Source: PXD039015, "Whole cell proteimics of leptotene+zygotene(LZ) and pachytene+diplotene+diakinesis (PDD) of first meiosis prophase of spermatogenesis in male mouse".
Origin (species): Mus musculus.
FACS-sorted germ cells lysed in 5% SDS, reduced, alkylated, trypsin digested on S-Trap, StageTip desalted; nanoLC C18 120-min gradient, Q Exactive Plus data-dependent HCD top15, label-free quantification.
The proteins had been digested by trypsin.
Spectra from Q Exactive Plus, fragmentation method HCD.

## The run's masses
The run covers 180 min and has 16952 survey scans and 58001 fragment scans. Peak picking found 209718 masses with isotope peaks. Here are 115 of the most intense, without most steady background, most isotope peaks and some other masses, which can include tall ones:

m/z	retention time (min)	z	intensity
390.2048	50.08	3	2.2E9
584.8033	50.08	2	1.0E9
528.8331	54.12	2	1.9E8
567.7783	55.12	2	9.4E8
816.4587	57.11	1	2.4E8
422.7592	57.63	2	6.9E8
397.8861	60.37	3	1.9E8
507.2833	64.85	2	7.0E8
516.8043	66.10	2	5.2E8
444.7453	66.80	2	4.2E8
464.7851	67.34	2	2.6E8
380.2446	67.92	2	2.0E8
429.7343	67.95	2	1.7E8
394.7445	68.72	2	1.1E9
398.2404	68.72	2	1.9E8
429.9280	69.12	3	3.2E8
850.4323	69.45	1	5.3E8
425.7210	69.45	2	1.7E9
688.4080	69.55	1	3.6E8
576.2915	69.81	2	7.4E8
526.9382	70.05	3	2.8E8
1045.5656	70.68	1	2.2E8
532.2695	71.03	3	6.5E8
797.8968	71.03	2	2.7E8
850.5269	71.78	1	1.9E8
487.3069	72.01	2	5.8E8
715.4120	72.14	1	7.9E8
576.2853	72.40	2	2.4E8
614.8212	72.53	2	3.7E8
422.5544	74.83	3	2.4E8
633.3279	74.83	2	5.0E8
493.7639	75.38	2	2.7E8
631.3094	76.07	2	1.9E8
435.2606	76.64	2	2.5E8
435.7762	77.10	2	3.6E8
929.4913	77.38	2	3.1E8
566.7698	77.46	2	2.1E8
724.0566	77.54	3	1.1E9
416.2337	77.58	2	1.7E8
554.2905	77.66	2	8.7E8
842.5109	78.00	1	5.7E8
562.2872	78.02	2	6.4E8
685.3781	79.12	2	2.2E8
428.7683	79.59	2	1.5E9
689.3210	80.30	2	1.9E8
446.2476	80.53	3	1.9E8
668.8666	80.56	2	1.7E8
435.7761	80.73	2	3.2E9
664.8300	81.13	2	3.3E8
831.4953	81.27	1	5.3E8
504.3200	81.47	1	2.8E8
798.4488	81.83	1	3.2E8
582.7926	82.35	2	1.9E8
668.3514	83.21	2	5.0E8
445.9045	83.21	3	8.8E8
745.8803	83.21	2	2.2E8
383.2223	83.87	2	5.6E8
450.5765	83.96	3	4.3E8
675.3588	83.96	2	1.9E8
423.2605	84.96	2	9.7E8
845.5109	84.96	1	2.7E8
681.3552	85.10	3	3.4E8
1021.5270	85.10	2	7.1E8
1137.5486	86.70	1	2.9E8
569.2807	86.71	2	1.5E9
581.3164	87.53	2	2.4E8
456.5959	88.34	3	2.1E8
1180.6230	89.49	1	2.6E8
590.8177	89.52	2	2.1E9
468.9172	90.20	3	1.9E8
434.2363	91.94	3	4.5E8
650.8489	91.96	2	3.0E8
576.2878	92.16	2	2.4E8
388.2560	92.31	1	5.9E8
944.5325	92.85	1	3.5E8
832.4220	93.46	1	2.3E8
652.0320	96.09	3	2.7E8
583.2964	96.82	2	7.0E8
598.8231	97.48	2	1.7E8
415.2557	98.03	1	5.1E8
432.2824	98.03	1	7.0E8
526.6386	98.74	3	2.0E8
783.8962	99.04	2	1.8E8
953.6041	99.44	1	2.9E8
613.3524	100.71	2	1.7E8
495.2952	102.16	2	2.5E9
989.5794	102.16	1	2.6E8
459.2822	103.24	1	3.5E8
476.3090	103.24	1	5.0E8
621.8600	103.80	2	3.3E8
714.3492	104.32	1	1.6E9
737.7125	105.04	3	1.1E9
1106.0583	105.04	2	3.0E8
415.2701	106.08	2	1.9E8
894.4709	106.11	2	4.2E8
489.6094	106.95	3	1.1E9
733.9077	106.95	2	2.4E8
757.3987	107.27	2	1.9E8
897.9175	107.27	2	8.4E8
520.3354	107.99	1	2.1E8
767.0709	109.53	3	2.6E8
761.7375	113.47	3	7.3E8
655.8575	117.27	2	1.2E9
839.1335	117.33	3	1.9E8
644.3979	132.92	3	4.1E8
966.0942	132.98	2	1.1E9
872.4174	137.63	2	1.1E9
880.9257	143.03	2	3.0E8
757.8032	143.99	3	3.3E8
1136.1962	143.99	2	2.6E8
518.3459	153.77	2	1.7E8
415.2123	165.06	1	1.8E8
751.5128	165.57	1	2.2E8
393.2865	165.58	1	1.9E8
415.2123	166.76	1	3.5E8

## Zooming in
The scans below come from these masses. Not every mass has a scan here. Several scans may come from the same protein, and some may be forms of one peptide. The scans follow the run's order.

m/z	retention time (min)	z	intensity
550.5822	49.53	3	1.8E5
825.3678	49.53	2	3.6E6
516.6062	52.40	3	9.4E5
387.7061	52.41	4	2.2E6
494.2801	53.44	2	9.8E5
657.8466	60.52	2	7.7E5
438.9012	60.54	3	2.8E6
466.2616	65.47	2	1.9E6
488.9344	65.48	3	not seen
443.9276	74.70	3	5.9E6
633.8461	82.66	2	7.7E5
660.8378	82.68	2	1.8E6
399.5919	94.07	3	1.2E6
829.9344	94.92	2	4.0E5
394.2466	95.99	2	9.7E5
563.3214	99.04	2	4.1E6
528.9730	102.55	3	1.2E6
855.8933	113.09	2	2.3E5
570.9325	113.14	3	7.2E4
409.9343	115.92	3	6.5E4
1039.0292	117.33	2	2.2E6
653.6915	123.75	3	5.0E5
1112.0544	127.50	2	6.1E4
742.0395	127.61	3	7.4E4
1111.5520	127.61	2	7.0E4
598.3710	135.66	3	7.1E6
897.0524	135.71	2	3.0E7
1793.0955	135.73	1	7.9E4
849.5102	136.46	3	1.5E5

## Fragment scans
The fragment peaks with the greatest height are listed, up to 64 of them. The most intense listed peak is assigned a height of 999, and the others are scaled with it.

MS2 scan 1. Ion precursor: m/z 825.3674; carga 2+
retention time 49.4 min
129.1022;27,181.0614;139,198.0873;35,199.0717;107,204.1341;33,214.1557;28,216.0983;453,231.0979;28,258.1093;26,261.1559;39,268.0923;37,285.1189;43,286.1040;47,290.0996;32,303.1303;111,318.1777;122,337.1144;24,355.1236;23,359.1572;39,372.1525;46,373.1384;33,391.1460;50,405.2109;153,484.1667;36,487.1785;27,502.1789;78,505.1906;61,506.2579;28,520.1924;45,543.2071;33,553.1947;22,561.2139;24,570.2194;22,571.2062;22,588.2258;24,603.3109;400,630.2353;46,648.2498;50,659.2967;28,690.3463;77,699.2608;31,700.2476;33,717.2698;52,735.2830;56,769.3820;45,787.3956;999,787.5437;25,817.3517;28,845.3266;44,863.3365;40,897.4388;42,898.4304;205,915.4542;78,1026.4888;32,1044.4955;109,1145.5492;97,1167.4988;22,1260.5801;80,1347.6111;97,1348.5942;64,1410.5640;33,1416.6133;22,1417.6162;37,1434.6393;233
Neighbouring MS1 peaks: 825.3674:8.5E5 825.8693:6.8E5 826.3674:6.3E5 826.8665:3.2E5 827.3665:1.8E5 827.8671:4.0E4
Marked peaks: y2 (204.1341) | y3 (261.1559) | y4 (318.1777) | y5 (405.2109) | y6 (506.2579) | y7 (603.3109) | y8 (690.3463) | y9 (787.3956) | y10 (915.4542) | y11 (1044.4955) | y12 (1145.5492) | y13 (1260.5801) | y14 (1347.6111) | y15 (1434.6393) | b2 (216.0983) | b3 (303.1303) | b5 (505.1906) | b7 (735.2830) | b8 (863.3365) | y1-H2O (129.1022) | y9-H2O (769.3820) | y10-H2O (897.4388) | y10-NH3 (898.4304) | y11-H2O (1026.4888) | y15-H2O (1416.6133) | y15-NH3 (1417.6162) | b2-H2O (198.0873) | b2-NH3 (199.0717) | b3-H2O (285.1189) | b3-NH3 (286.1040) | b4-H2O (372.1525) | b4-NH3 (373.1384) | b5-H2O (487.1785) | b6-H2O (588.2258) | b7-H2O (717.2698) | b8-H2O (845.3266) | int(TE) (231.0979) | int(EQ) (258.1093) | int(SSD) (290.0996) | int(TEQ) (359.1572) | int(SSDT) (391.1460)
Leading candidate: SQSSDTEQPSPTSGGGK
Confidence: 0.99
Other contenders: none found
From: Eukaryotic translation initiation factor 4B (Eif4b, Q8BGD9)

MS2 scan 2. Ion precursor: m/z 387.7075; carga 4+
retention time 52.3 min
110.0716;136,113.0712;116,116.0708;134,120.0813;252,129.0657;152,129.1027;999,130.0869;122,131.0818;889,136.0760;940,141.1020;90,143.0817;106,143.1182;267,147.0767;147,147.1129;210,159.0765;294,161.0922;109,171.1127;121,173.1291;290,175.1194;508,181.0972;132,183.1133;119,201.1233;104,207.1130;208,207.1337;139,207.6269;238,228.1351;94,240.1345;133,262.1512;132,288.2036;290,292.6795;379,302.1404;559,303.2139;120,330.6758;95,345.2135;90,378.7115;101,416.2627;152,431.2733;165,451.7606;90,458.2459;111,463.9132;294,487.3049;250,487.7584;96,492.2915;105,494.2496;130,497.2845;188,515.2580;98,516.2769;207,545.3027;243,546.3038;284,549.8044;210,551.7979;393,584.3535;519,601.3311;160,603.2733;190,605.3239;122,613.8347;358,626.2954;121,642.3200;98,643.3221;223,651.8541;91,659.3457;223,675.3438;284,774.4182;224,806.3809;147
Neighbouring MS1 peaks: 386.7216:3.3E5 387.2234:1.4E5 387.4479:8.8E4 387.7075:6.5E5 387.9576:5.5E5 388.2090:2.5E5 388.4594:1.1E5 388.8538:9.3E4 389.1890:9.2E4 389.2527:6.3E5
Marked peaks: y1 (175.1194) | y2 (303.2139) | y3 (431.2733) | y4 (546.3038) | y5 (675.3438) | y6 (774.4182) | y7²⁺ (451.7606) | y8²⁺ (516.2769) | y9²⁺ (551.7979) | y10²⁺ (601.3311) | y11²⁺ (651.8541) | y12³⁺ (463.9132) | b2 (159.0765) | y3-NH3²⁺ (207.6269) | a2 (131.0818)
Leading candidate: ASSTVAEKVEDQKR
Confidence: 0.99
Other contenders: none found
From: Kinesin-like protein KIF11 (Kif11, Q6P9P6)

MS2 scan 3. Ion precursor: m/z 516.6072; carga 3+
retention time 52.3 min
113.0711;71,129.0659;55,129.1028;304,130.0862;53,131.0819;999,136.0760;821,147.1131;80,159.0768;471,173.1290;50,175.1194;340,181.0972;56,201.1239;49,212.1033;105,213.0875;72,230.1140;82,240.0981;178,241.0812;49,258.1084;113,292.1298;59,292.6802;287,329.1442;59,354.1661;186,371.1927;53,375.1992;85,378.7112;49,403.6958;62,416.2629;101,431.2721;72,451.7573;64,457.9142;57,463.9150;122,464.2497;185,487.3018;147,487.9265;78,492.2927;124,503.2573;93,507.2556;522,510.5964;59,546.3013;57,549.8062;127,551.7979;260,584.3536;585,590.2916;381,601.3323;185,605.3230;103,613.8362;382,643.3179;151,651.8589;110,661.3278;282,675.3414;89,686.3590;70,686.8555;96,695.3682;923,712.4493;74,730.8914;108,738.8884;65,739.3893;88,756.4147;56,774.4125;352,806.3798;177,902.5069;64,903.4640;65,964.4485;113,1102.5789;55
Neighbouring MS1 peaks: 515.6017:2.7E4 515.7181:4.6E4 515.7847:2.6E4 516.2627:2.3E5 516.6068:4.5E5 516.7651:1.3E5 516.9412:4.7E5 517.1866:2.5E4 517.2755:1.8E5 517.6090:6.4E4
Same neutral mass as scan 2, in a different charge state and at about the same time. The peaks in common include scan 2's y3, y4, y5, y7²⁺, y9²⁺, y10²⁺, y11²⁺ and y12³⁺.
Marked peaks: y1 (175.1194) | y3 (431.2721) | y4 (546.3013) | y5 (675.3414) | y7 (902.5069) | y7²⁺ (451.7573) | y9 (1102.5789) | y9²⁺ (551.7979) | y10²⁺ (601.3323) | y11²⁺ (651.8589) | y12²⁺ (695.3682) | y12³⁺ (463.9150) | y13²⁺ (738.8884) | b2 (159.0768) | y12-NH3²⁺ (686.8555) | b4-H2O (329.1442) | a2 (131.0819) | y12³⁺+i (464.2497) | y13²⁺+i (739.3893)
Leading candidate: ASSTVAEKVEDQKR
Confidence: 0.99
Other contenders: none found
From: Kinesin-like protein KIF11 (Kif11, Q6P9P6)

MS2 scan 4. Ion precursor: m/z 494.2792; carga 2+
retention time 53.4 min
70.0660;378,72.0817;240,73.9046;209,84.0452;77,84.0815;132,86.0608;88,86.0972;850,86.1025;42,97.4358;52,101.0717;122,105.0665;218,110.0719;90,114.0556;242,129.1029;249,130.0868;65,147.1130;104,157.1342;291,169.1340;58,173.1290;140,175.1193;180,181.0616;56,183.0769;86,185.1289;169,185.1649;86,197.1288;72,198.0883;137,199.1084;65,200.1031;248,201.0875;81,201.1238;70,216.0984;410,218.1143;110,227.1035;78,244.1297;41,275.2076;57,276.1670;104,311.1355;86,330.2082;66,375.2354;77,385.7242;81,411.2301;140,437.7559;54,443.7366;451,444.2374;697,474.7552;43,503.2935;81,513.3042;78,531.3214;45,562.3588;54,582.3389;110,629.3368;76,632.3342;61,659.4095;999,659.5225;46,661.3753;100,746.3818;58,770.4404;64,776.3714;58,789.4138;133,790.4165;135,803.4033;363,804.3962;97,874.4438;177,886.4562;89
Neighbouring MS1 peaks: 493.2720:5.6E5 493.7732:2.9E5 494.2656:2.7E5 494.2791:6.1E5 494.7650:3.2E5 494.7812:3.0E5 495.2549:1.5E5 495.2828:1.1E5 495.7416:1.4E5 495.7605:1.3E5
Marked peaks: y1 (147.1130) | y2 (275.2076) | y5 (562.3588) | y6 (659.4095) | y6²⁺ (330.2082) | y8²⁺ (437.7559) | b1 (114.0556) | b2 (201.0875) | y1-H2O (129.1029) | y1-NH3 (130.0868) | y7-NH3 (770.4404) | y7-NH3²⁺ (385.7242) | b2-H2O (183.0769) | b3-H2O (311.1355) | a1 (86.0608) | int(PSSLK) (513.3042) | immonium P (70.0660) | immonium Q-NH3 (84.0452) | immonium K-NH3 (84.0815) | immonium L/I (86.0972) | immonium Q (101.0717)
Leading candidate: (+42.01)-ASQPSSLKK
Confidence: 0.99
Other contenders: none found
From: Kinesin-like protein KIF11 (Kif11, Q6P9P6)

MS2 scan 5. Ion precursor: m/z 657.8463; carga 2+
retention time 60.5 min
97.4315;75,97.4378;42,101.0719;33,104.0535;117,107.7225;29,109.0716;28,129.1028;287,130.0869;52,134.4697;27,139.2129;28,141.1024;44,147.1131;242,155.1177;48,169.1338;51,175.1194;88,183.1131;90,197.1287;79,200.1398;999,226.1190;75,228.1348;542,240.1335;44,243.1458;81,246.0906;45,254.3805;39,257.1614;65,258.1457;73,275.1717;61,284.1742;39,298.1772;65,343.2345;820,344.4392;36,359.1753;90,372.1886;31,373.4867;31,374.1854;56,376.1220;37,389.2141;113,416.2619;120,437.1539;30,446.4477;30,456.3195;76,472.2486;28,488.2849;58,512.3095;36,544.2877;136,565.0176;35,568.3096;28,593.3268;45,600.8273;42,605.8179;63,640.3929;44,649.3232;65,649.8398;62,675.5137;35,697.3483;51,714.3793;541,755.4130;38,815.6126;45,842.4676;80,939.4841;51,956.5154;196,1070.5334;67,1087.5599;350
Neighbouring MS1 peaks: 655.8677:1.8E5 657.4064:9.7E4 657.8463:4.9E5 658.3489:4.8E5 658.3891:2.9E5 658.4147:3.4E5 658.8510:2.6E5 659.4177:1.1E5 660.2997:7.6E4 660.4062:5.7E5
Marked peaks: y1 (147.1131) | y2 (275.1717) | y3 (389.2141) | y4 (488.2849) | y6 (714.3793) | y7 (842.4676) | y8 (956.5154) | y9 (1087.5599) | y9²⁺ (544.2877) | y10²⁺ (600.8273) | b2 (228.1348) | b3 (359.1753) | y1-H2O (129.1028) | y1-NH3 (130.0869) | y2-H2O (257.1614) | y2-NH3 (258.1457) | y3-NH3 (372.1886) | y6-NH3 (697.3483) | y8-NH3 (939.4841) | y9-NH3 (1070.5334) | a2 (200.1398) | int(NK) (243.1458) | int(MN) (246.0906) | int(MNK) (374.1854) | immonium Q (101.0719) | immonium M (104.0535)
Leading candidate: NIMNKPEVNQK
Confidence: 0.99
Other contenders: none found
From: Kinesin-like protein KIF11 (Kif11, Q6P9P6)

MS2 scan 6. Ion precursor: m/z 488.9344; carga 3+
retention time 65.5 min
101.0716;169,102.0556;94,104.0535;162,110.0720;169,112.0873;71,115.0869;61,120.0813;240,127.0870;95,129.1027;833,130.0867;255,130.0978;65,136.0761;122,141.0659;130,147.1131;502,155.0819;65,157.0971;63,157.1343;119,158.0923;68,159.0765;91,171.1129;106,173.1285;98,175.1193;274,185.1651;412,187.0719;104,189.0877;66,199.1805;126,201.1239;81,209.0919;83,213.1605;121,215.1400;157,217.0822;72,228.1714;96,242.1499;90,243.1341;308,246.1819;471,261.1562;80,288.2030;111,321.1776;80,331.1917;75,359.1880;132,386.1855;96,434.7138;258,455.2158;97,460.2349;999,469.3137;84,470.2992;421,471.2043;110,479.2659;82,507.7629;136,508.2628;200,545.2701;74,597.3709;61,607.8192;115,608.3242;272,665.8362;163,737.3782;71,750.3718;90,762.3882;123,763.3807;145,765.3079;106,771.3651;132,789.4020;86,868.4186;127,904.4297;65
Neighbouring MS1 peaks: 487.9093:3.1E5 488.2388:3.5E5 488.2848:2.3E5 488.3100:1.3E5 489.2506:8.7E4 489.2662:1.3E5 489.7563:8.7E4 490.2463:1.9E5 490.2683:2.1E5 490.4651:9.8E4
Marked peaks: y1 (175.1193) | y5 (545.2701) | y7 (771.3651) | y7²⁺ (386.1855) | y8 (868.4186) | y8²⁺ (434.7138) | b2 (228.1714) | b5 (469.3137) | b6 (597.3709) | y1-NH3 (158.0923) | immonium Q (101.0716) | immonium E (102.0556) | immonium R-NH3 (112.0873)
Leading candidate: KVAAVQPPEEGPSR
Confidence: 0.85
Other contenders: anything else, probability 0.15
From: Eukaryotic translation initiation factor 4B (Eif4b, Q8BGD9)

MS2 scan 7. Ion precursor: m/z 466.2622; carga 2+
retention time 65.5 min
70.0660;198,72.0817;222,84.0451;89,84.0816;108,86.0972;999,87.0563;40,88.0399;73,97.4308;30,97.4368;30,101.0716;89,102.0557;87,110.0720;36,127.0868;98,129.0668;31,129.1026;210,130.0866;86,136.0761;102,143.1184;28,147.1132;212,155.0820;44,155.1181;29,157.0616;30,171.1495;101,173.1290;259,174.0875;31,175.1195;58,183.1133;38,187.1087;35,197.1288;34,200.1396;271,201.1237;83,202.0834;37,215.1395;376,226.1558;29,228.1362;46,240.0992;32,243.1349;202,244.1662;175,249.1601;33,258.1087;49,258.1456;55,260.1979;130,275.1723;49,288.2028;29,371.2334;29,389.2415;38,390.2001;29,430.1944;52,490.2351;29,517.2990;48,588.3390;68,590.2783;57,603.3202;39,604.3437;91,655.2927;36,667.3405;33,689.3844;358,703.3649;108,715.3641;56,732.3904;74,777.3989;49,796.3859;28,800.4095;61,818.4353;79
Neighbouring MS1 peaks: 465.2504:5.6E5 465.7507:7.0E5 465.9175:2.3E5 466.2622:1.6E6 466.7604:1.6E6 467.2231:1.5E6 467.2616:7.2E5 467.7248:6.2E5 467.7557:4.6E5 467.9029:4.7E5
Marked peaks: y1 (147.1132) | y2 (260.1979) | y3 (389.2415) | y4 (517.2990) | y5 (588.3390) | y6 (689.3844) | y7 (818.4353) | b2 (243.1349) | y1-H2O (129.1026) | y1-NH3 (130.0866) | y3-H2O (371.2334) | y7-H2O (800.4095) | b6-NH3 (655.2927) | a2 (215.1395) | int(QE-H2O) (240.0992) | int(QE) (258.1087) | int(ETAQ) (430.1944) | immonium E-H2O (84.0451) | immonium K-NH3 (84.0816) | immonium L/I (86.0972) | immonium Q (101.0716) | immonium E (102.0557)
Leading candidate: LETAQELK
Confidence: 0.99
Other contenders: none found
From: Nucleoporin p58/p45 (Nup58, Q8R332)

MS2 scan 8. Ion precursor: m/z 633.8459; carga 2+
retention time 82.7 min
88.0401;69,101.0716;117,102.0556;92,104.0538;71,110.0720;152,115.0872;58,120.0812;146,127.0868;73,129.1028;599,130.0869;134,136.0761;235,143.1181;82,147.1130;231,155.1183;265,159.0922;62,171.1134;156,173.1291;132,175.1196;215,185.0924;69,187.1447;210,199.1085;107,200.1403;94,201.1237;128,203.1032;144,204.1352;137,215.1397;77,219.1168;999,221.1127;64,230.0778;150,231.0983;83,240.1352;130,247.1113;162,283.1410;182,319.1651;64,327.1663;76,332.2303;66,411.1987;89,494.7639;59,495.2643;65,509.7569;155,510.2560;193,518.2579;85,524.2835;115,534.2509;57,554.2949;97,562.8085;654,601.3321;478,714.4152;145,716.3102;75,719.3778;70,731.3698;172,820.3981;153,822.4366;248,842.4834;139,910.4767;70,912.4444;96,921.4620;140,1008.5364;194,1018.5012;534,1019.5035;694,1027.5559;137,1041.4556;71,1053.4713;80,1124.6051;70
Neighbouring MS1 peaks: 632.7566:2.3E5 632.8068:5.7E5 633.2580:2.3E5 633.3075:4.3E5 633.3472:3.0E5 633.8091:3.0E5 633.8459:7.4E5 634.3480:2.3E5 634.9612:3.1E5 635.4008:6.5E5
Marked peaks: y1 (175.1196) | y5 (601.3321) | y6 (714.4152) | y7 (842.4834) | y9 (1027.5559) | y10 (1124.6051) | y10²⁺ (562.8085) | b3 (240.1352) | y10-NH3²⁺ (554.2949) | a2 (115.0872) | immonium Q (101.0716) | immonium E (102.0556)
Leading candidate: AAPGQQLPESLR
Confidence: 0.99
Other contenders: none found
From: Phosphoethanolamine/phosphocholine phosphatase (Phospho1, Q8R2H9)

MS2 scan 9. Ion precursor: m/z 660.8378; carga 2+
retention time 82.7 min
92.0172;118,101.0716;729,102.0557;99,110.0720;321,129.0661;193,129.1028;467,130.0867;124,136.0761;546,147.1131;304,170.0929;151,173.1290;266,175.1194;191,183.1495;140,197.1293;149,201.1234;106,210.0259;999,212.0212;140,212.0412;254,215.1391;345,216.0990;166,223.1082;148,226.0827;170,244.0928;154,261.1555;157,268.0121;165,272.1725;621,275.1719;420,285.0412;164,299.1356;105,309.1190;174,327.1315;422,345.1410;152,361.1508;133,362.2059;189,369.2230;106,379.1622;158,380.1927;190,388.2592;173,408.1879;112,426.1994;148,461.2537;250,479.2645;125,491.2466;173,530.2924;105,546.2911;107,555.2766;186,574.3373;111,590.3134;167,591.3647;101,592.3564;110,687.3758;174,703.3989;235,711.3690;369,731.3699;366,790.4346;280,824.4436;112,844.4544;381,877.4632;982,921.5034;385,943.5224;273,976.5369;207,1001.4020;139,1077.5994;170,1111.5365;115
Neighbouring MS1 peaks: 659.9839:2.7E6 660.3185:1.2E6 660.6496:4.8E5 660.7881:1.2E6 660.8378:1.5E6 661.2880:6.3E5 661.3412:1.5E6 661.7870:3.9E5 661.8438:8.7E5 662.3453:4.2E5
Marked peaks: y1 (147.1131) | y2 (275.1719) | y3 (362.2059) | y4 (491.2466) | y5 (590.3134) | y6 (703.3989) | y7 (790.4346) | y8 (877.4632) | y9 (976.5369) | b2 (244.0928) | b3 (345.1410) | y1-H2O (129.1028) | y1-NH3 (130.0867) | y10-H2O²⁺ (530.2924) | b2-H2O (226.0827) | b3-H2O (327.1315) | b4-H2O (426.1994) | a1 (102.0557) | a2 (216.0990) | immonium Q (101.0716)
Leading candidate: ENTVSSLVESQK
Confidence: 0.99
Other contenders: none found
From: Kinesin-like protein KIF11 (Kif11, Q6P9P6)

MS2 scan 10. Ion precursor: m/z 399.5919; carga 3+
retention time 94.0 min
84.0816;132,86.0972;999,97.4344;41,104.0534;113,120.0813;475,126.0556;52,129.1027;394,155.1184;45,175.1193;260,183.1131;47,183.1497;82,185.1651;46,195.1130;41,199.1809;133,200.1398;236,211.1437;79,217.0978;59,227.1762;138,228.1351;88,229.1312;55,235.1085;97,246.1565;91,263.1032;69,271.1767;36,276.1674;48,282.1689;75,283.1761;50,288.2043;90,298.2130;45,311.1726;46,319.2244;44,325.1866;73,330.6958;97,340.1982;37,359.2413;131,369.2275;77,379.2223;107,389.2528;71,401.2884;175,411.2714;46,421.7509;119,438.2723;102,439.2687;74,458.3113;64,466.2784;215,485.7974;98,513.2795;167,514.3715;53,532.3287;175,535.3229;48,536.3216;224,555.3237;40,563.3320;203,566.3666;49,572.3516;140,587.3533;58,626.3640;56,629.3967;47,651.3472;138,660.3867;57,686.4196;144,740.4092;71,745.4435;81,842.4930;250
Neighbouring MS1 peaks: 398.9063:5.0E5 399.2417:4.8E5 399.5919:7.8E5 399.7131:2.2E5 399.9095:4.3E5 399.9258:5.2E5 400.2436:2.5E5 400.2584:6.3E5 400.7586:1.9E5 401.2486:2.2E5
Marked peaks: y1 (175.1193) | y2 (288.2043) | y3 (401.2884) | y4 (532.3287) | y7 (745.4435) | y8 (842.4930) | y8²⁺ (421.7509) | y9²⁺ (485.7974) | b2 (227.1762) | b6 (566.3666) | y2-NH3 (271.1767) | a2 (199.1809) | int(KPG) (283.1761) | int(PGGV) (311.1726) | int(KPGG) (340.1982) | immonium K-NH3 (84.0816) | immonium L/I (86.0972) | immonium M (104.0534)
Leading candidate: LLKPGGVMLLR
Confidence: 0.99
Other contenders: none found
From: tRNA N(3)-cytidine methyltransferase METTL2 (Mettl2, Q8BMK1)
Likely also present: NLPLPPPPPPR, charge 3, m/z 398.91; its peaks: b2 (228.1351) | b3 (325.1866) | y3 (369.2275) | b4 (438.2723) | y4 (466.2784) | b5 (535.3229) | y5 (563.3320) | y6 (660.3867)

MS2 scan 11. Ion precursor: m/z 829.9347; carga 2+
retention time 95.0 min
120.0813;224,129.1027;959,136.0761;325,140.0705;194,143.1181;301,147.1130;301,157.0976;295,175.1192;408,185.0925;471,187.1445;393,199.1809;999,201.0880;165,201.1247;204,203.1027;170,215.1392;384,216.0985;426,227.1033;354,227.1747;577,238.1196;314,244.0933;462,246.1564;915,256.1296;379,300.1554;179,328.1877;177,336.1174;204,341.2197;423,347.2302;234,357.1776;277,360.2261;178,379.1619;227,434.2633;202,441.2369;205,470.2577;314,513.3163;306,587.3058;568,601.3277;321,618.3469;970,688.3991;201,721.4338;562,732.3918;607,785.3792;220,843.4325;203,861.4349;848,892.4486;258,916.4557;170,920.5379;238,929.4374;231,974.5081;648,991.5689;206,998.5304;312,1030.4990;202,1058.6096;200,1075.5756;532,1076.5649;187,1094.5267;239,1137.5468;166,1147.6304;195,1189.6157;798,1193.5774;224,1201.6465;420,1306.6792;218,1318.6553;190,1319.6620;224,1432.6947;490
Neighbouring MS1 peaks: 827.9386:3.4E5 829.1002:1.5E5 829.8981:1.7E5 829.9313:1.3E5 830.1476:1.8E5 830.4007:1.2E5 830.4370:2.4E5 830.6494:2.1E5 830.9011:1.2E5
Marked peaks: y1 (147.1130) | y3 (347.2302) | y4 (434.2633) | y6 (618.3469) | y7 (732.3918) | y8 (861.4349) | y9 (974.5081) | y10 (1075.5756) | y11 (1189.6157) | y12 (1318.6553) | y13 (1432.6947) | b2 (227.1747) | b3 (341.2197) | b4 (470.2577) | y1-H2O (129.1027) | y6-NH3 (601.3277) | y8-H2O (843.4325) | a2 (199.1809) | int(LNE) (357.1776) | y12+i (1319.6620)
Leading candidate: LLNENTLENPSSSLK
Confidence: 0.99
Other contenders: none found
From: Zinc finger protein 654 (Znf654, Q9DAU9)

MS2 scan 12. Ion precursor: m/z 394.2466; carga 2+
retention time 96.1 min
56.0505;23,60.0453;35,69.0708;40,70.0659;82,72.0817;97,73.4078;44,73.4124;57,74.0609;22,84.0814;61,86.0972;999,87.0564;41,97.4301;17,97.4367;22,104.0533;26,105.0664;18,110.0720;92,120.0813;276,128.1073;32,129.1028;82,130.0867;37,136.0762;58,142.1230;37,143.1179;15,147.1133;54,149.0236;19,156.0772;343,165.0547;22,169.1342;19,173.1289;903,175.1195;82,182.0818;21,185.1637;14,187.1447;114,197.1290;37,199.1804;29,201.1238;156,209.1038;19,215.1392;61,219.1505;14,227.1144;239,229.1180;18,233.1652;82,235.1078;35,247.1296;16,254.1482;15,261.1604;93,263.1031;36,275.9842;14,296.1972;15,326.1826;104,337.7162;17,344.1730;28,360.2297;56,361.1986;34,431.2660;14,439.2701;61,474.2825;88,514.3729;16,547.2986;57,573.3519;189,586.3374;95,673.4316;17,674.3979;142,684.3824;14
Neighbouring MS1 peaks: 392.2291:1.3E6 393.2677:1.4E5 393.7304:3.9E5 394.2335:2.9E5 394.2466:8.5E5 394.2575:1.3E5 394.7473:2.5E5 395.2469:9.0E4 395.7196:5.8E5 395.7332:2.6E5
Marked peaks: y1 (147.1133) | y2 (261.1604) | y4 (474.2825) | y5 (573.3519) | b2 (215.1392) | y1-H2O (129.1028) | y1-NH3 (130.0867) | b2-H2O (197.1290) | b3-H2O (296.1972) | a1 (74.0609) | a2 (187.1447) | immonium V (72.0817) | immonium K-NH3 (84.0814) | immonium L/I (86.0972) | immonium N (87.0564)
Leading candidate: TIVRGNK
Confidence: 0.45
Other contenders: anything else, probability 0.55
From: Serine/threonine-protein kinase PAK 5 (Pak5, Q8C015), if the peptide is right

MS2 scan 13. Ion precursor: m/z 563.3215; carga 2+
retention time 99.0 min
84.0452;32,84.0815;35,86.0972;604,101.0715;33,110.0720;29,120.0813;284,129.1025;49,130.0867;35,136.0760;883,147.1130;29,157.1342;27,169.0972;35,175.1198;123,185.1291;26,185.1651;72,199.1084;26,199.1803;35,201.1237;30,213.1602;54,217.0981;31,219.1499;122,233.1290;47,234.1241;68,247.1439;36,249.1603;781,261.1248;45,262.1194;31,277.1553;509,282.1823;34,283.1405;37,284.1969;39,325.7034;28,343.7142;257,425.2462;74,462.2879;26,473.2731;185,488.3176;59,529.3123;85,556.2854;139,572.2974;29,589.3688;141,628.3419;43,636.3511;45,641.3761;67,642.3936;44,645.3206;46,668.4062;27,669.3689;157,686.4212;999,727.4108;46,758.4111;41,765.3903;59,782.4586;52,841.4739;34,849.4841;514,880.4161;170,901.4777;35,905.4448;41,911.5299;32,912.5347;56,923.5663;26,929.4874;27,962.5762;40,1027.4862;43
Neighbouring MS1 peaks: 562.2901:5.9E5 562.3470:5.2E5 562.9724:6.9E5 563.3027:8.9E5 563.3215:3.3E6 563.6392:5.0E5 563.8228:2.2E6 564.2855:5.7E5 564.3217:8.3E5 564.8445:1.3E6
Marked peaks: y1 (175.1198) | y4 (488.3176) | y5 (589.3688) | y6 (686.4212) | y6²⁺ (343.7142) | y7 (849.4841) | y7²⁺ (425.2462) | y8 (962.5762) | b2 (277.1553) | y6-H2O (668.4062) | y8-NH3²⁺ (473.2731) | a2 (249.1603) | int(LV-CO) (185.1651) | int(PT) (199.1084) | int(LV) (213.1602) | int(YP-CO) (233.1290) | int(YP) (261.1248) | immonium L/I (86.0972) | immonium Y (136.0760)
Leading candidate: YLYPTTLVR
Confidence: 0.99
Other contenders: none found
From: Kinesin-like protein KIF11 (Kif11, Q6P9P6)

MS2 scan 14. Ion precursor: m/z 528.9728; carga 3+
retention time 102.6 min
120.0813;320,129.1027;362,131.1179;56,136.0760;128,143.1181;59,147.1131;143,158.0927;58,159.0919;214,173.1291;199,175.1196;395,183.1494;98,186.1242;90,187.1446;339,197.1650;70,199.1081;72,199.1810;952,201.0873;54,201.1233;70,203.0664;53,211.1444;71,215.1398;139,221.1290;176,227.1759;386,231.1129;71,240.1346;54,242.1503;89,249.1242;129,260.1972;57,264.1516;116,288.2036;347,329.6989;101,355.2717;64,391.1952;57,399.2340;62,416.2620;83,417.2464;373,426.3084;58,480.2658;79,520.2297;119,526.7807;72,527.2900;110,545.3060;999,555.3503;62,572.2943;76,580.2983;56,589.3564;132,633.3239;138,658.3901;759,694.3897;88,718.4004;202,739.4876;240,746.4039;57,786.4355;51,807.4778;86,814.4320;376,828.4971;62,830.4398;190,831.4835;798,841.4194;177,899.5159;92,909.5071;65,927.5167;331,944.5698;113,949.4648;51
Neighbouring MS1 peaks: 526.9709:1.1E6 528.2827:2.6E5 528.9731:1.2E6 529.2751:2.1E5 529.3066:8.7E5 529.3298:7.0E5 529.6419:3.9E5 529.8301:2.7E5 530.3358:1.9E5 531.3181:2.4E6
Marked peaks: y1 (175.1196) | y2 (288.2036) | y3 (417.2464) | y4 (545.3060) | y5 (658.3901) | y5²⁺ (329.6989) | y7 (828.4971) | y10²⁺ (580.2983) | b3 (355.2717) | b4 (426.3084) | b5 (555.3503) | b8 (814.4320) | b9 (927.5167) | y1-NH3 (158.0927) | y3-H2O (399.2340) | y4-H2O (527.2900) | y4-H2O²⁺ (264.1516) | b9-H2O (909.5071) | a8 (786.4355) | a9 (899.5159)
Leading candidate: KILAESDGLLQELR
Confidence: 0.99
Other contenders: none found
From: Kinesin-like protein KIF11 (Kif11, Q6P9P6)

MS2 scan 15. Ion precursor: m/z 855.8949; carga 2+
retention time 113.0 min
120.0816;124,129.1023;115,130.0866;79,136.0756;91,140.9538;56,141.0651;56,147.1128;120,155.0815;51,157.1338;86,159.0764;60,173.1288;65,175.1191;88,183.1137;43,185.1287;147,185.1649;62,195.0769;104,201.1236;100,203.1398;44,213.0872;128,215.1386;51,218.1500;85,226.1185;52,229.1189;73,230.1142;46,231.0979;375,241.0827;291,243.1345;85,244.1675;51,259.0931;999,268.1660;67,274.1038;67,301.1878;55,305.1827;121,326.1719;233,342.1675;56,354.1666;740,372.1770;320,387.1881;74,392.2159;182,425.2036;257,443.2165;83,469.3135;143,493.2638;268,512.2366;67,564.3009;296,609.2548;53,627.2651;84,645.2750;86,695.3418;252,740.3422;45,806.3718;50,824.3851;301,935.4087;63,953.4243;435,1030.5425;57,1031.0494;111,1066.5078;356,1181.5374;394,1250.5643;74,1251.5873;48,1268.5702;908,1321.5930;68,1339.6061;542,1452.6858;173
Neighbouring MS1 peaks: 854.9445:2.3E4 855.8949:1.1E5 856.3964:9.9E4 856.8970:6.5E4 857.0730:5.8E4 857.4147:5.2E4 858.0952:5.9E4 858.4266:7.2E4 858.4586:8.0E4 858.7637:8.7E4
Marked peaks: y1 (147.1128) | y2 (218.1500) | y3 (305.1827) | y4 (392.2159) | y5 (493.2638) | y6 (564.3009) | y7 (695.3418) | y8 (824.3851) | y9 (953.4243) | y10 (1066.5078) | y11 (1181.5374) | y12 (1268.5702) | y13 (1339.6061) | y14 (1452.6858) | b2 (259.0931) | b3 (372.1770) | b4 (443.2165) | b6 (645.2750) | y1-H2O (129.1023) | y1-NH3 (130.0866) | y2-NH3 (201.1236) | y8-H2O (806.3718) | y9-H2O (935.4087) | y12-H2O (1250.5643) | y13-H2O (1321.5930) | b2-H2O (241.0827) | b3-H2O (354.1666) | b4-H2O (425.2036) | b5-H2O (512.2366) | b6-H2O (627.2651) | b7-H2O (740.3422) | a2 (231.0979) | int(AS-H2O) (141.0651) | int(LA-CO) (157.1338) | int(AS) (159.0764) | int(LA) (185.1287) | int(EL-CO) (215.1386) | int(DL) (229.1189) | int(EL) (243.1345) | int(ASD) (274.1038) | int(LASD) (387.1881)
Leading candidate: EELASDLEEMATSSAK
Confidence: 0.99
Other contenders: none found
From: Nucleolar protein 56 (Nop56, Q9D6Z1)

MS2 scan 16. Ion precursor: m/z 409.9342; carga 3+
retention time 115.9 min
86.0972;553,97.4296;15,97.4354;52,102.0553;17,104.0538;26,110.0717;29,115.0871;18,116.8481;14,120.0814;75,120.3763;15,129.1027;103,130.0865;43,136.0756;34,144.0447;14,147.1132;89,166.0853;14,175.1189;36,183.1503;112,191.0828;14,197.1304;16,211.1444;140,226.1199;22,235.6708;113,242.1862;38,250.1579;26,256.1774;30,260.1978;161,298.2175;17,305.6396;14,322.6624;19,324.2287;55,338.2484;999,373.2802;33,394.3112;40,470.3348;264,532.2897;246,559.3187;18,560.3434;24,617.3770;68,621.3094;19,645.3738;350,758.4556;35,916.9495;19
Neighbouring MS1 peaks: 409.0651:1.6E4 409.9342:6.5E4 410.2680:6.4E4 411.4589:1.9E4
Marked peaks: y1 (147.1132) | y2 (260.1978) | y3 (373.2802) | y4 (470.3348) | y4²⁺ (235.6708) | b2 (256.1774) | b4 (532.2897) | b5 (645.3738) | b6 (758.4556) | y1-H2O (129.1027) | y1-NH3 (130.0865) | y2-H2O (242.1862) | a5 (617.3770) | int(LP-CO) (183.1503) | int(LP) (211.1444) | int(LLP) (324.2287) | immonium L/I (86.0972) | immonium E (102.0553) | immonium F (120.0814)
Leading candidate: VRFELLPILK
Confidence: 0.99
Other contenders: none found
From: Zinc finger protein 654 (Znf654, Q9DAU9)

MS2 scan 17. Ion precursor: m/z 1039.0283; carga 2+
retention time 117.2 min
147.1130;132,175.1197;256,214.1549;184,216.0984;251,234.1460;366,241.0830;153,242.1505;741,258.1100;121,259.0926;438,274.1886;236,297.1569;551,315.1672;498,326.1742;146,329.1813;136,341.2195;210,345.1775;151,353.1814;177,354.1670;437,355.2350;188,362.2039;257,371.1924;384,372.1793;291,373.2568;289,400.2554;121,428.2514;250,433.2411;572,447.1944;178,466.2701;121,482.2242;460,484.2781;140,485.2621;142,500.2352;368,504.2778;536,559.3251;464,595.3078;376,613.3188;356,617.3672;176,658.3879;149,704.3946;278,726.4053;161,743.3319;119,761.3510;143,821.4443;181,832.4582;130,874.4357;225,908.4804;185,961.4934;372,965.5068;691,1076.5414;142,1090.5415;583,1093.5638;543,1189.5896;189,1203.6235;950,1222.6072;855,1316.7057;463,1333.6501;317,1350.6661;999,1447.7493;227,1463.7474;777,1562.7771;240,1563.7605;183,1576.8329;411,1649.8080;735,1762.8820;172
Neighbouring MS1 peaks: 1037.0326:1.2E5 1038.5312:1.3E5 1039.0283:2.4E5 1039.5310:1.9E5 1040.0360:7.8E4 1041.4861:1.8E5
Marked peaks: y1 (147.1130) | y2 (234.1460) | y3 (362.2039) | y4 (433.2411) | y5 (504.2778) | y6 (617.3672) | y7 (704.3946) | y8 (832.4582) | y9 (961.4934) | y10 (1090.5415) | y11 (1203.6235) | y12 (1316.7057) | y13 (1447.7493) | y14 (1562.7771) | y15 (1649.8080) | y16 (1762.8820) | b3 (315.1672) | b4 (428.2514) | b7 (761.3510) | b8 (874.4357) | y3-NH3 (345.1775) | b3-H2O (297.1569) | a4 (400.2554) | int(SQI) (329.1813) | int(LEE-H2O) (354.1670) | int(LEE) (372.1793) | int(ISDM) (447.1944) | int(ILEE) (485.2621) | int(LEEQ) (500.2352)
Leading candidate: VSQISDMILEEQSLAAQSK
Confidence: 0.99
Other contenders: none found
From: Kinesin-like protein KIF11 (Kif11, Q6P9P6)

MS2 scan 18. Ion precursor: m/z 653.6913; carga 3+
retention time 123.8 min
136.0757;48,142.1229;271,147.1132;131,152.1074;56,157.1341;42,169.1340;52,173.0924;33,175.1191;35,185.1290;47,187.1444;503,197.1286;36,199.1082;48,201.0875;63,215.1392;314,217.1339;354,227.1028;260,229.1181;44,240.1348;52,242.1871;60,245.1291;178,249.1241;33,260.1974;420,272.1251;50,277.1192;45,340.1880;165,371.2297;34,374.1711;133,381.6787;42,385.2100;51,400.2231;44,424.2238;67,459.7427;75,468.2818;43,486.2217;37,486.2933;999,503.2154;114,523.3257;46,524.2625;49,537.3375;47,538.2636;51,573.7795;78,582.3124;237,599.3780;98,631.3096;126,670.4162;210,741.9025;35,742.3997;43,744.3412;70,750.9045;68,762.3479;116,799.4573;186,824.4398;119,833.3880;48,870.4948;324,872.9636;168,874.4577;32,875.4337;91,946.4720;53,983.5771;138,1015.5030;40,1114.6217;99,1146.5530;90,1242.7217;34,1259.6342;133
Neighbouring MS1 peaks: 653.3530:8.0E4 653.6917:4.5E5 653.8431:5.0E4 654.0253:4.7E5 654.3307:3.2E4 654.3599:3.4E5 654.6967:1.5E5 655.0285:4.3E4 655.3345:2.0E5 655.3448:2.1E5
Marked peaks: y1 (147.1132) | y2 (260.1974) | y4 (486.2933) | y5 (599.3780) | y6 (670.4162) | y7 (799.4573) | y8 (870.4948) | y9 (983.5771) | y10 (1114.6217) | y11 (1242.7217) | y13²⁺ (750.9045) | y14²⁺ (824.4398) | y15²⁺ (872.9636) | y15³⁺ (582.3124) | b2 (215.1392) | y2-H2O (242.1871) | y3-H2O (371.2297) | y4-H2O (468.2818) | y13-H2O²⁺ (741.9025) | b2-H2O (197.1286) | a2 (187.1444) | int(IA-CO) (157.1341) | int(AE-CO) (173.0924) | int(IA) (185.1290) | int(TP) (199.1082) | int(AE) (201.0875) | int(PF-CO) (217.1339) | int(PE) (227.1028) | int(PF) (245.1291) | int(FE-CO) (249.1241) | int(AEA) (272.1251) | int(FE) (277.1192) | int(IPE) (340.1880) | int(PFE) (374.1711) | int(IAEA) (385.2100) | int(PFEE) (503.2154) | int(PFEEK) (631.3096) | int(PFEEKM) (762.3479) | y13-H2O²⁺+i (742.3997)
Leading candidate: ITPFEEKMIAEAIPELK
Confidence: 0.99
Other contenders: none found
From: Malate dehydrogenase, mitochondrial (Mdh2, P08249)

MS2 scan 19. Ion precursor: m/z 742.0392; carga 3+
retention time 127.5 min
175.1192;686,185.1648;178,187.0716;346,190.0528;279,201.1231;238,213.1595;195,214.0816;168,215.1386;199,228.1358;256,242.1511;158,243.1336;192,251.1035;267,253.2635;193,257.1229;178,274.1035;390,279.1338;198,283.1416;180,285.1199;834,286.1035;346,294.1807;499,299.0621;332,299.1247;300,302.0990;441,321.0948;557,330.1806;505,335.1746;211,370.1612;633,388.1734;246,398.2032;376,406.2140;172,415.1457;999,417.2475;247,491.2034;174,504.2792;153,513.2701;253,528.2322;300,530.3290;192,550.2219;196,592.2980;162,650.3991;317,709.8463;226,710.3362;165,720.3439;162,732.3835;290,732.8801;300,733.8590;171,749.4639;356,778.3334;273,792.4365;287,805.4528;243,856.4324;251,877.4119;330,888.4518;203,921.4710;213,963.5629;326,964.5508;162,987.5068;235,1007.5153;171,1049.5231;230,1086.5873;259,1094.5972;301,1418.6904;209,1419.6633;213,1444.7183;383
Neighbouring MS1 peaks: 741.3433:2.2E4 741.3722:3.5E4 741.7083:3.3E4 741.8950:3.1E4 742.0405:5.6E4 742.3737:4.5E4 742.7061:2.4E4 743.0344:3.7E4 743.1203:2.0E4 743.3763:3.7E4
Marked peaks: y3 (335.1746) | y4 (406.2140) | y5 (592.2980) | y6 (720.3439) | y9 (1007.5153) | y13 (1418.6904) | y13²⁺ (709.8463) | y16²⁺ (856.4324) | b10 (1086.5873) | b3-H2O (330.1806)
Leading candidate: FSLYPPVPGQESSLQWAGMK with an M+2 precursor
Confidence: 0.90
Other contenders: none found
From: Small ribosomal subunit protein uS11m (Mrps11, Q9DCA2)

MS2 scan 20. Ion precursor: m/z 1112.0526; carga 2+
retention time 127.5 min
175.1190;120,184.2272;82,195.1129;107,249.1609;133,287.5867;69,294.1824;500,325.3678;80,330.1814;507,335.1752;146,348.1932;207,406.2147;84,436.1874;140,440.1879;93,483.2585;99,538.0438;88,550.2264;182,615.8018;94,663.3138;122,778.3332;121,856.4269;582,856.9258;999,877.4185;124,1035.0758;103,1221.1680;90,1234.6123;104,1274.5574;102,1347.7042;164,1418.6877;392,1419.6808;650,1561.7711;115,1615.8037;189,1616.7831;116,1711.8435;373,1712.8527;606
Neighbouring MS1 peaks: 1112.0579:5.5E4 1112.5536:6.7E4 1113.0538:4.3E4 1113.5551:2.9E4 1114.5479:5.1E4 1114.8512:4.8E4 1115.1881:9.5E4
Marked peaks: y3 (335.1752) | y4 (406.2147) | y13 (1418.6877) | y16 (1711.8435) | y16²⁺ (856.4269) | b3 (348.1932) | b3-H2O (330.1814) | int(PPV) (294.1824) | y16²⁺+i (856.9258) | y13+i (1419.6808) | y16+i (1712.8527)
Leading candidate: FSLYPPVPGQESSLQWAGMK with an M+1 precursor
Confidence: 0.30
Other contenders: FSLYPPVPGQ(+0.98)ESSLQWAGMK, probability 0.30; FSLYPPVPGQESSLQ(+0.98)WAGMK, probability 0.25; anything else, probability 0.15
From: Small ribosomal subunit protein uS11m (Mrps11, Q9DCA2)

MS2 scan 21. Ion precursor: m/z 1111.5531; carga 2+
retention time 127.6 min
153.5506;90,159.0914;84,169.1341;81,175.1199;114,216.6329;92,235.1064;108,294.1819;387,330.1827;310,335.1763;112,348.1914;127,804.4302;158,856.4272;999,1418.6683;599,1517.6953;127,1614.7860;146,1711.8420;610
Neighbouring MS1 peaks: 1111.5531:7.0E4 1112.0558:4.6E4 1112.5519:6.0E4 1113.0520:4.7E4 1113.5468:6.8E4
Marked peaks: y3 (335.1763) | y13 (1418.6683) | y15 (1614.7860) | y16 (1711.8420) | y16²⁺ (856.4272) | b2 (235.1064) | b3 (348.1914) | b7 (804.4302) | b3-H2O (330.1827) | int(PPV) (294.1819) | immonium W (159.0914)
Leading candidate: FSLYPPVPGQESSLQWAGMK
Confidence: 0.90
Other contenders: none found
From: Small ribosomal subunit protein uS11m (Mrps11, Q9DCA2)

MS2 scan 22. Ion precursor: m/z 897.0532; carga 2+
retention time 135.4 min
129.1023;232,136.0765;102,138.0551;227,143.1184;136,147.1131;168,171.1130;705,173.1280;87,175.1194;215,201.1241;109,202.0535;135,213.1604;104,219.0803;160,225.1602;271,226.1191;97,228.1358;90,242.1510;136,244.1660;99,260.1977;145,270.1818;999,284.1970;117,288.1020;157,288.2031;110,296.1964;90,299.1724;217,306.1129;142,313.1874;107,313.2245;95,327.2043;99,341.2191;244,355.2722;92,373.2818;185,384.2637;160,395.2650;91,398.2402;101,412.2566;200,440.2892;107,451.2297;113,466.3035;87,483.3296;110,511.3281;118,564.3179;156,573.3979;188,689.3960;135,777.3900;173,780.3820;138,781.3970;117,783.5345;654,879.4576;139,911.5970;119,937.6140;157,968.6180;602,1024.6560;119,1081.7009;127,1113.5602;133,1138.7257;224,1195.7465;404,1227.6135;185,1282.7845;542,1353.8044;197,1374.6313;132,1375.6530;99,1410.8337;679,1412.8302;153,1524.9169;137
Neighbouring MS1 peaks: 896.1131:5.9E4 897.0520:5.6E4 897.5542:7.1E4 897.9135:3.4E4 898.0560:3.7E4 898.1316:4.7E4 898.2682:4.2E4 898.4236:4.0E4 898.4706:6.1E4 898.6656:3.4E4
Marked peaks: y1 (147.1131) | y2 (260.1977) | y3 (373.2818) | y5 (573.3979) | y7 (783.5345) | y8 (911.5970) | y9 (968.6180) | y10 (1081.7009) | y11 (1138.7257) | y12 (1195.7465) | y13 (1282.7845) | y14 (1353.8044) | y15 (1410.8337) | b2 (171.1130) | b3 (270.1818) | b5 (440.2892) | b6 (511.3281) | y1-H2O (129.1023) | y3-H2O (355.2722) | a2 (143.1184) | a6 (483.3296) | int(LS-CO) (173.1280) | int(LS) (201.1241) | int(VL) (213.1604) | int(QP) (226.1191) | int(GGI) (228.1358) | int(LGA) (242.1510) | int(AVL) (284.1970) | int(IGQ) (299.1724) | int(AVLG) (341.2191)
Leading candidate: VAVLGASGGIGQPLSLLLK
Confidence: 0.99
Other contenders: none found
From: Malate dehydrogenase, mitochondrial (Mdh2, P08249)

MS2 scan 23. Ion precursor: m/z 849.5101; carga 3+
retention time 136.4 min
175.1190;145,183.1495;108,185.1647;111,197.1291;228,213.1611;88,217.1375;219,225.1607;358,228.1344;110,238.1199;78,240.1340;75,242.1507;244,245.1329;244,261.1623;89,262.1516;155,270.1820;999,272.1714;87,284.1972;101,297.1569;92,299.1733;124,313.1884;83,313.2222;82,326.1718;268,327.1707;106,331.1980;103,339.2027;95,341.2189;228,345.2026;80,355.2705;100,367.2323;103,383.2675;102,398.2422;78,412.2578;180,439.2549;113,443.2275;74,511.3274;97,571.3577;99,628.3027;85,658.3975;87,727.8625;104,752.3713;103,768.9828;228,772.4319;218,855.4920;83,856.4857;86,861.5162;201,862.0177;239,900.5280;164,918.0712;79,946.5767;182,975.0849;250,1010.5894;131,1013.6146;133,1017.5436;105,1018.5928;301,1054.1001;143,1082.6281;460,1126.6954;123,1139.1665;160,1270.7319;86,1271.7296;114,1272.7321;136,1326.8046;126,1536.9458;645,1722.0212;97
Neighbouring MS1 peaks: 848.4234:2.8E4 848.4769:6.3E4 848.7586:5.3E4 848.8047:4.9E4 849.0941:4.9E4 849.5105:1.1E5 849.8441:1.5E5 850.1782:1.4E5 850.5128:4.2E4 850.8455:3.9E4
Relative to scan 22, this peptide measures about 753.42 Da heavier. Recurring here: that scan's b3 and b6. Shifted by that mass: that scan's y1 to 900.5280 (y8 here), y2 to 1013.6146 (y9 here), y3 to 1126.6954 (y10 here), y5 to 1326.8046 (y12 here), y7 to 1536.9458 (y14 here).
Marked peaks: y1 (175.1190) | y2 (262.1516) | y5 (571.3577) | y6 (658.3975) | y7 (772.4319) | y8 (900.5280) | y9 (1013.6146) | y10 (1126.6954) | y12 (1326.8046) | y14 (1536.9458) | y14²⁺ (768.9828) | y16 (1722.0212) | y16²⁺ (861.5162) | y17²⁺ (918.0712) | y18²⁺ (946.5767) | y19²⁺ (975.0849) | y20²⁺ (1018.5928) | y21²⁺ (1054.1001) | y22²⁺ (1082.6281) | y23²⁺ (1139.1665) | b3 (270.1820) | b4 (383.2675) | b6 (511.3274) | a4 (355.2705) | int(VL-CO) (185.1647) | int(VL) (213.1611) | int(GGI) (228.1344) | int(LGA) (242.1507) | int(AVL) (284.1972) | int(IGQ) (299.1733) | int(QPL) (339.2027) | int(AVLG) (341.2189) | y16²⁺+i (862.0177)
Leading candidate: VAVLGASGGIGQPLSLLLKNSPLVSR
Confidence: 0.99
Other contenders: none found
From: Malate dehydrogenase, mitochondrial (Mdh2, P08249)

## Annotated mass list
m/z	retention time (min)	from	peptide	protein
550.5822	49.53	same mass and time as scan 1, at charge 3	SQSSDTEQPSPTSGGGK	Eif4b
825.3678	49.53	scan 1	SQSSDTEQPSPTSGGGK	Eif4b
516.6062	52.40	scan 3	ASSTVAEKVEDQKR	Kif11
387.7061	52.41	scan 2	ASSTVAEKVEDQKR	Kif11
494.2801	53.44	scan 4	(+42.01)-ASQPSSLKK	Kif11
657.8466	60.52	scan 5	NIMNKPEVNQK	Kif11
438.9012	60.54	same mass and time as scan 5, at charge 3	NIMNKPEVNQK	Kif11
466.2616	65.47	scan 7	LETAQELK	Nup58
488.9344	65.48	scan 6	KVAAVQPPEEGPSR	Eif4b
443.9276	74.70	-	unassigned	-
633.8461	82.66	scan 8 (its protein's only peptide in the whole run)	AAPGQQLPESLR	Phospho1 (rests on one peptide)
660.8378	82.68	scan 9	ENTVSSLVESQK	Kif11
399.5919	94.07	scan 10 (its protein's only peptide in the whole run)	LLKPGGVMLLR	Mettl2 (rests on one peptide)
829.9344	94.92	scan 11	LLNENTLENPSSSLK	Znf654
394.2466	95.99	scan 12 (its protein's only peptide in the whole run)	TIVRGNK (only a guess)	Pak5, if the peptide is right (rests on one peptide)
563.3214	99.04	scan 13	YLYPTTLVR	Kif11
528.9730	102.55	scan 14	KILAESDGLLQELR	Kif11
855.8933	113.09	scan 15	EELASDLEEMATSSAK	Nop56
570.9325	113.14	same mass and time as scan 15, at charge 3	EELASDLEEMATSSAK	Nop56
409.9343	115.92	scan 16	VRFELLPILK	Znf654
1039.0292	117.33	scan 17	VSQISDMILEEQSLAAQSK	Kif11
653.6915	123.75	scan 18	ITPFEEKMIAEAIPELK	Mdh2
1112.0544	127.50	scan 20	FSLYPPVPGQESSLQWAGMK with an M+1 precursor (modification uncertain)	Mrps11
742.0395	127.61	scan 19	FSLYPPVPGQESSLQWAGMK with an M+2 precursor	Mrps11
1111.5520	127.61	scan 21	FSLYPPVPGQESSLQWAGMK	Mrps11
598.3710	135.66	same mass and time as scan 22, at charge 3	VAVLGASGGIGQPLSLLLK	Mdh2
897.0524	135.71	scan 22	VAVLGASGGIGQPLSLLLK	Mdh2
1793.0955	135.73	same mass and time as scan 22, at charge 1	VAVLGASGGIGQPLSLLLK	Mdh2
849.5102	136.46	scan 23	VAVLGASGGIGQPLSLLLKNSPLVSR	Mdh2

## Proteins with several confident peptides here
- Scans 1 and 6: 2 peptides of Eukaryotic translation initiation factor 4B (Eif4b, Q8BGD9). These scans cover residues 495-524 of its 611 residues.
- Scans 2, 3, 4, 5, 9, 13, 14 and 17: 7 peptides of Kinesin-like protein KIF11 (Kif11, Q6P9P6). These scans cover residues 2-10, 357-367, 599-617, 659-672, 690-701, 770-783 and 931-939 of its 1052 residues.
- Scans 11 and 16: 2 peptides of Zinc finger protein 654 (Znf654, Q9DAU9). These scans cover residues 433-442 and 473-487 of its 1112 residues.
- Scans 18, 22 and 23: 3 peptides of Malate dehydrogenase, mitochondrial (Mdh2, P08249). These scans cover residues 27-52 and 308-324 of its 338 residues.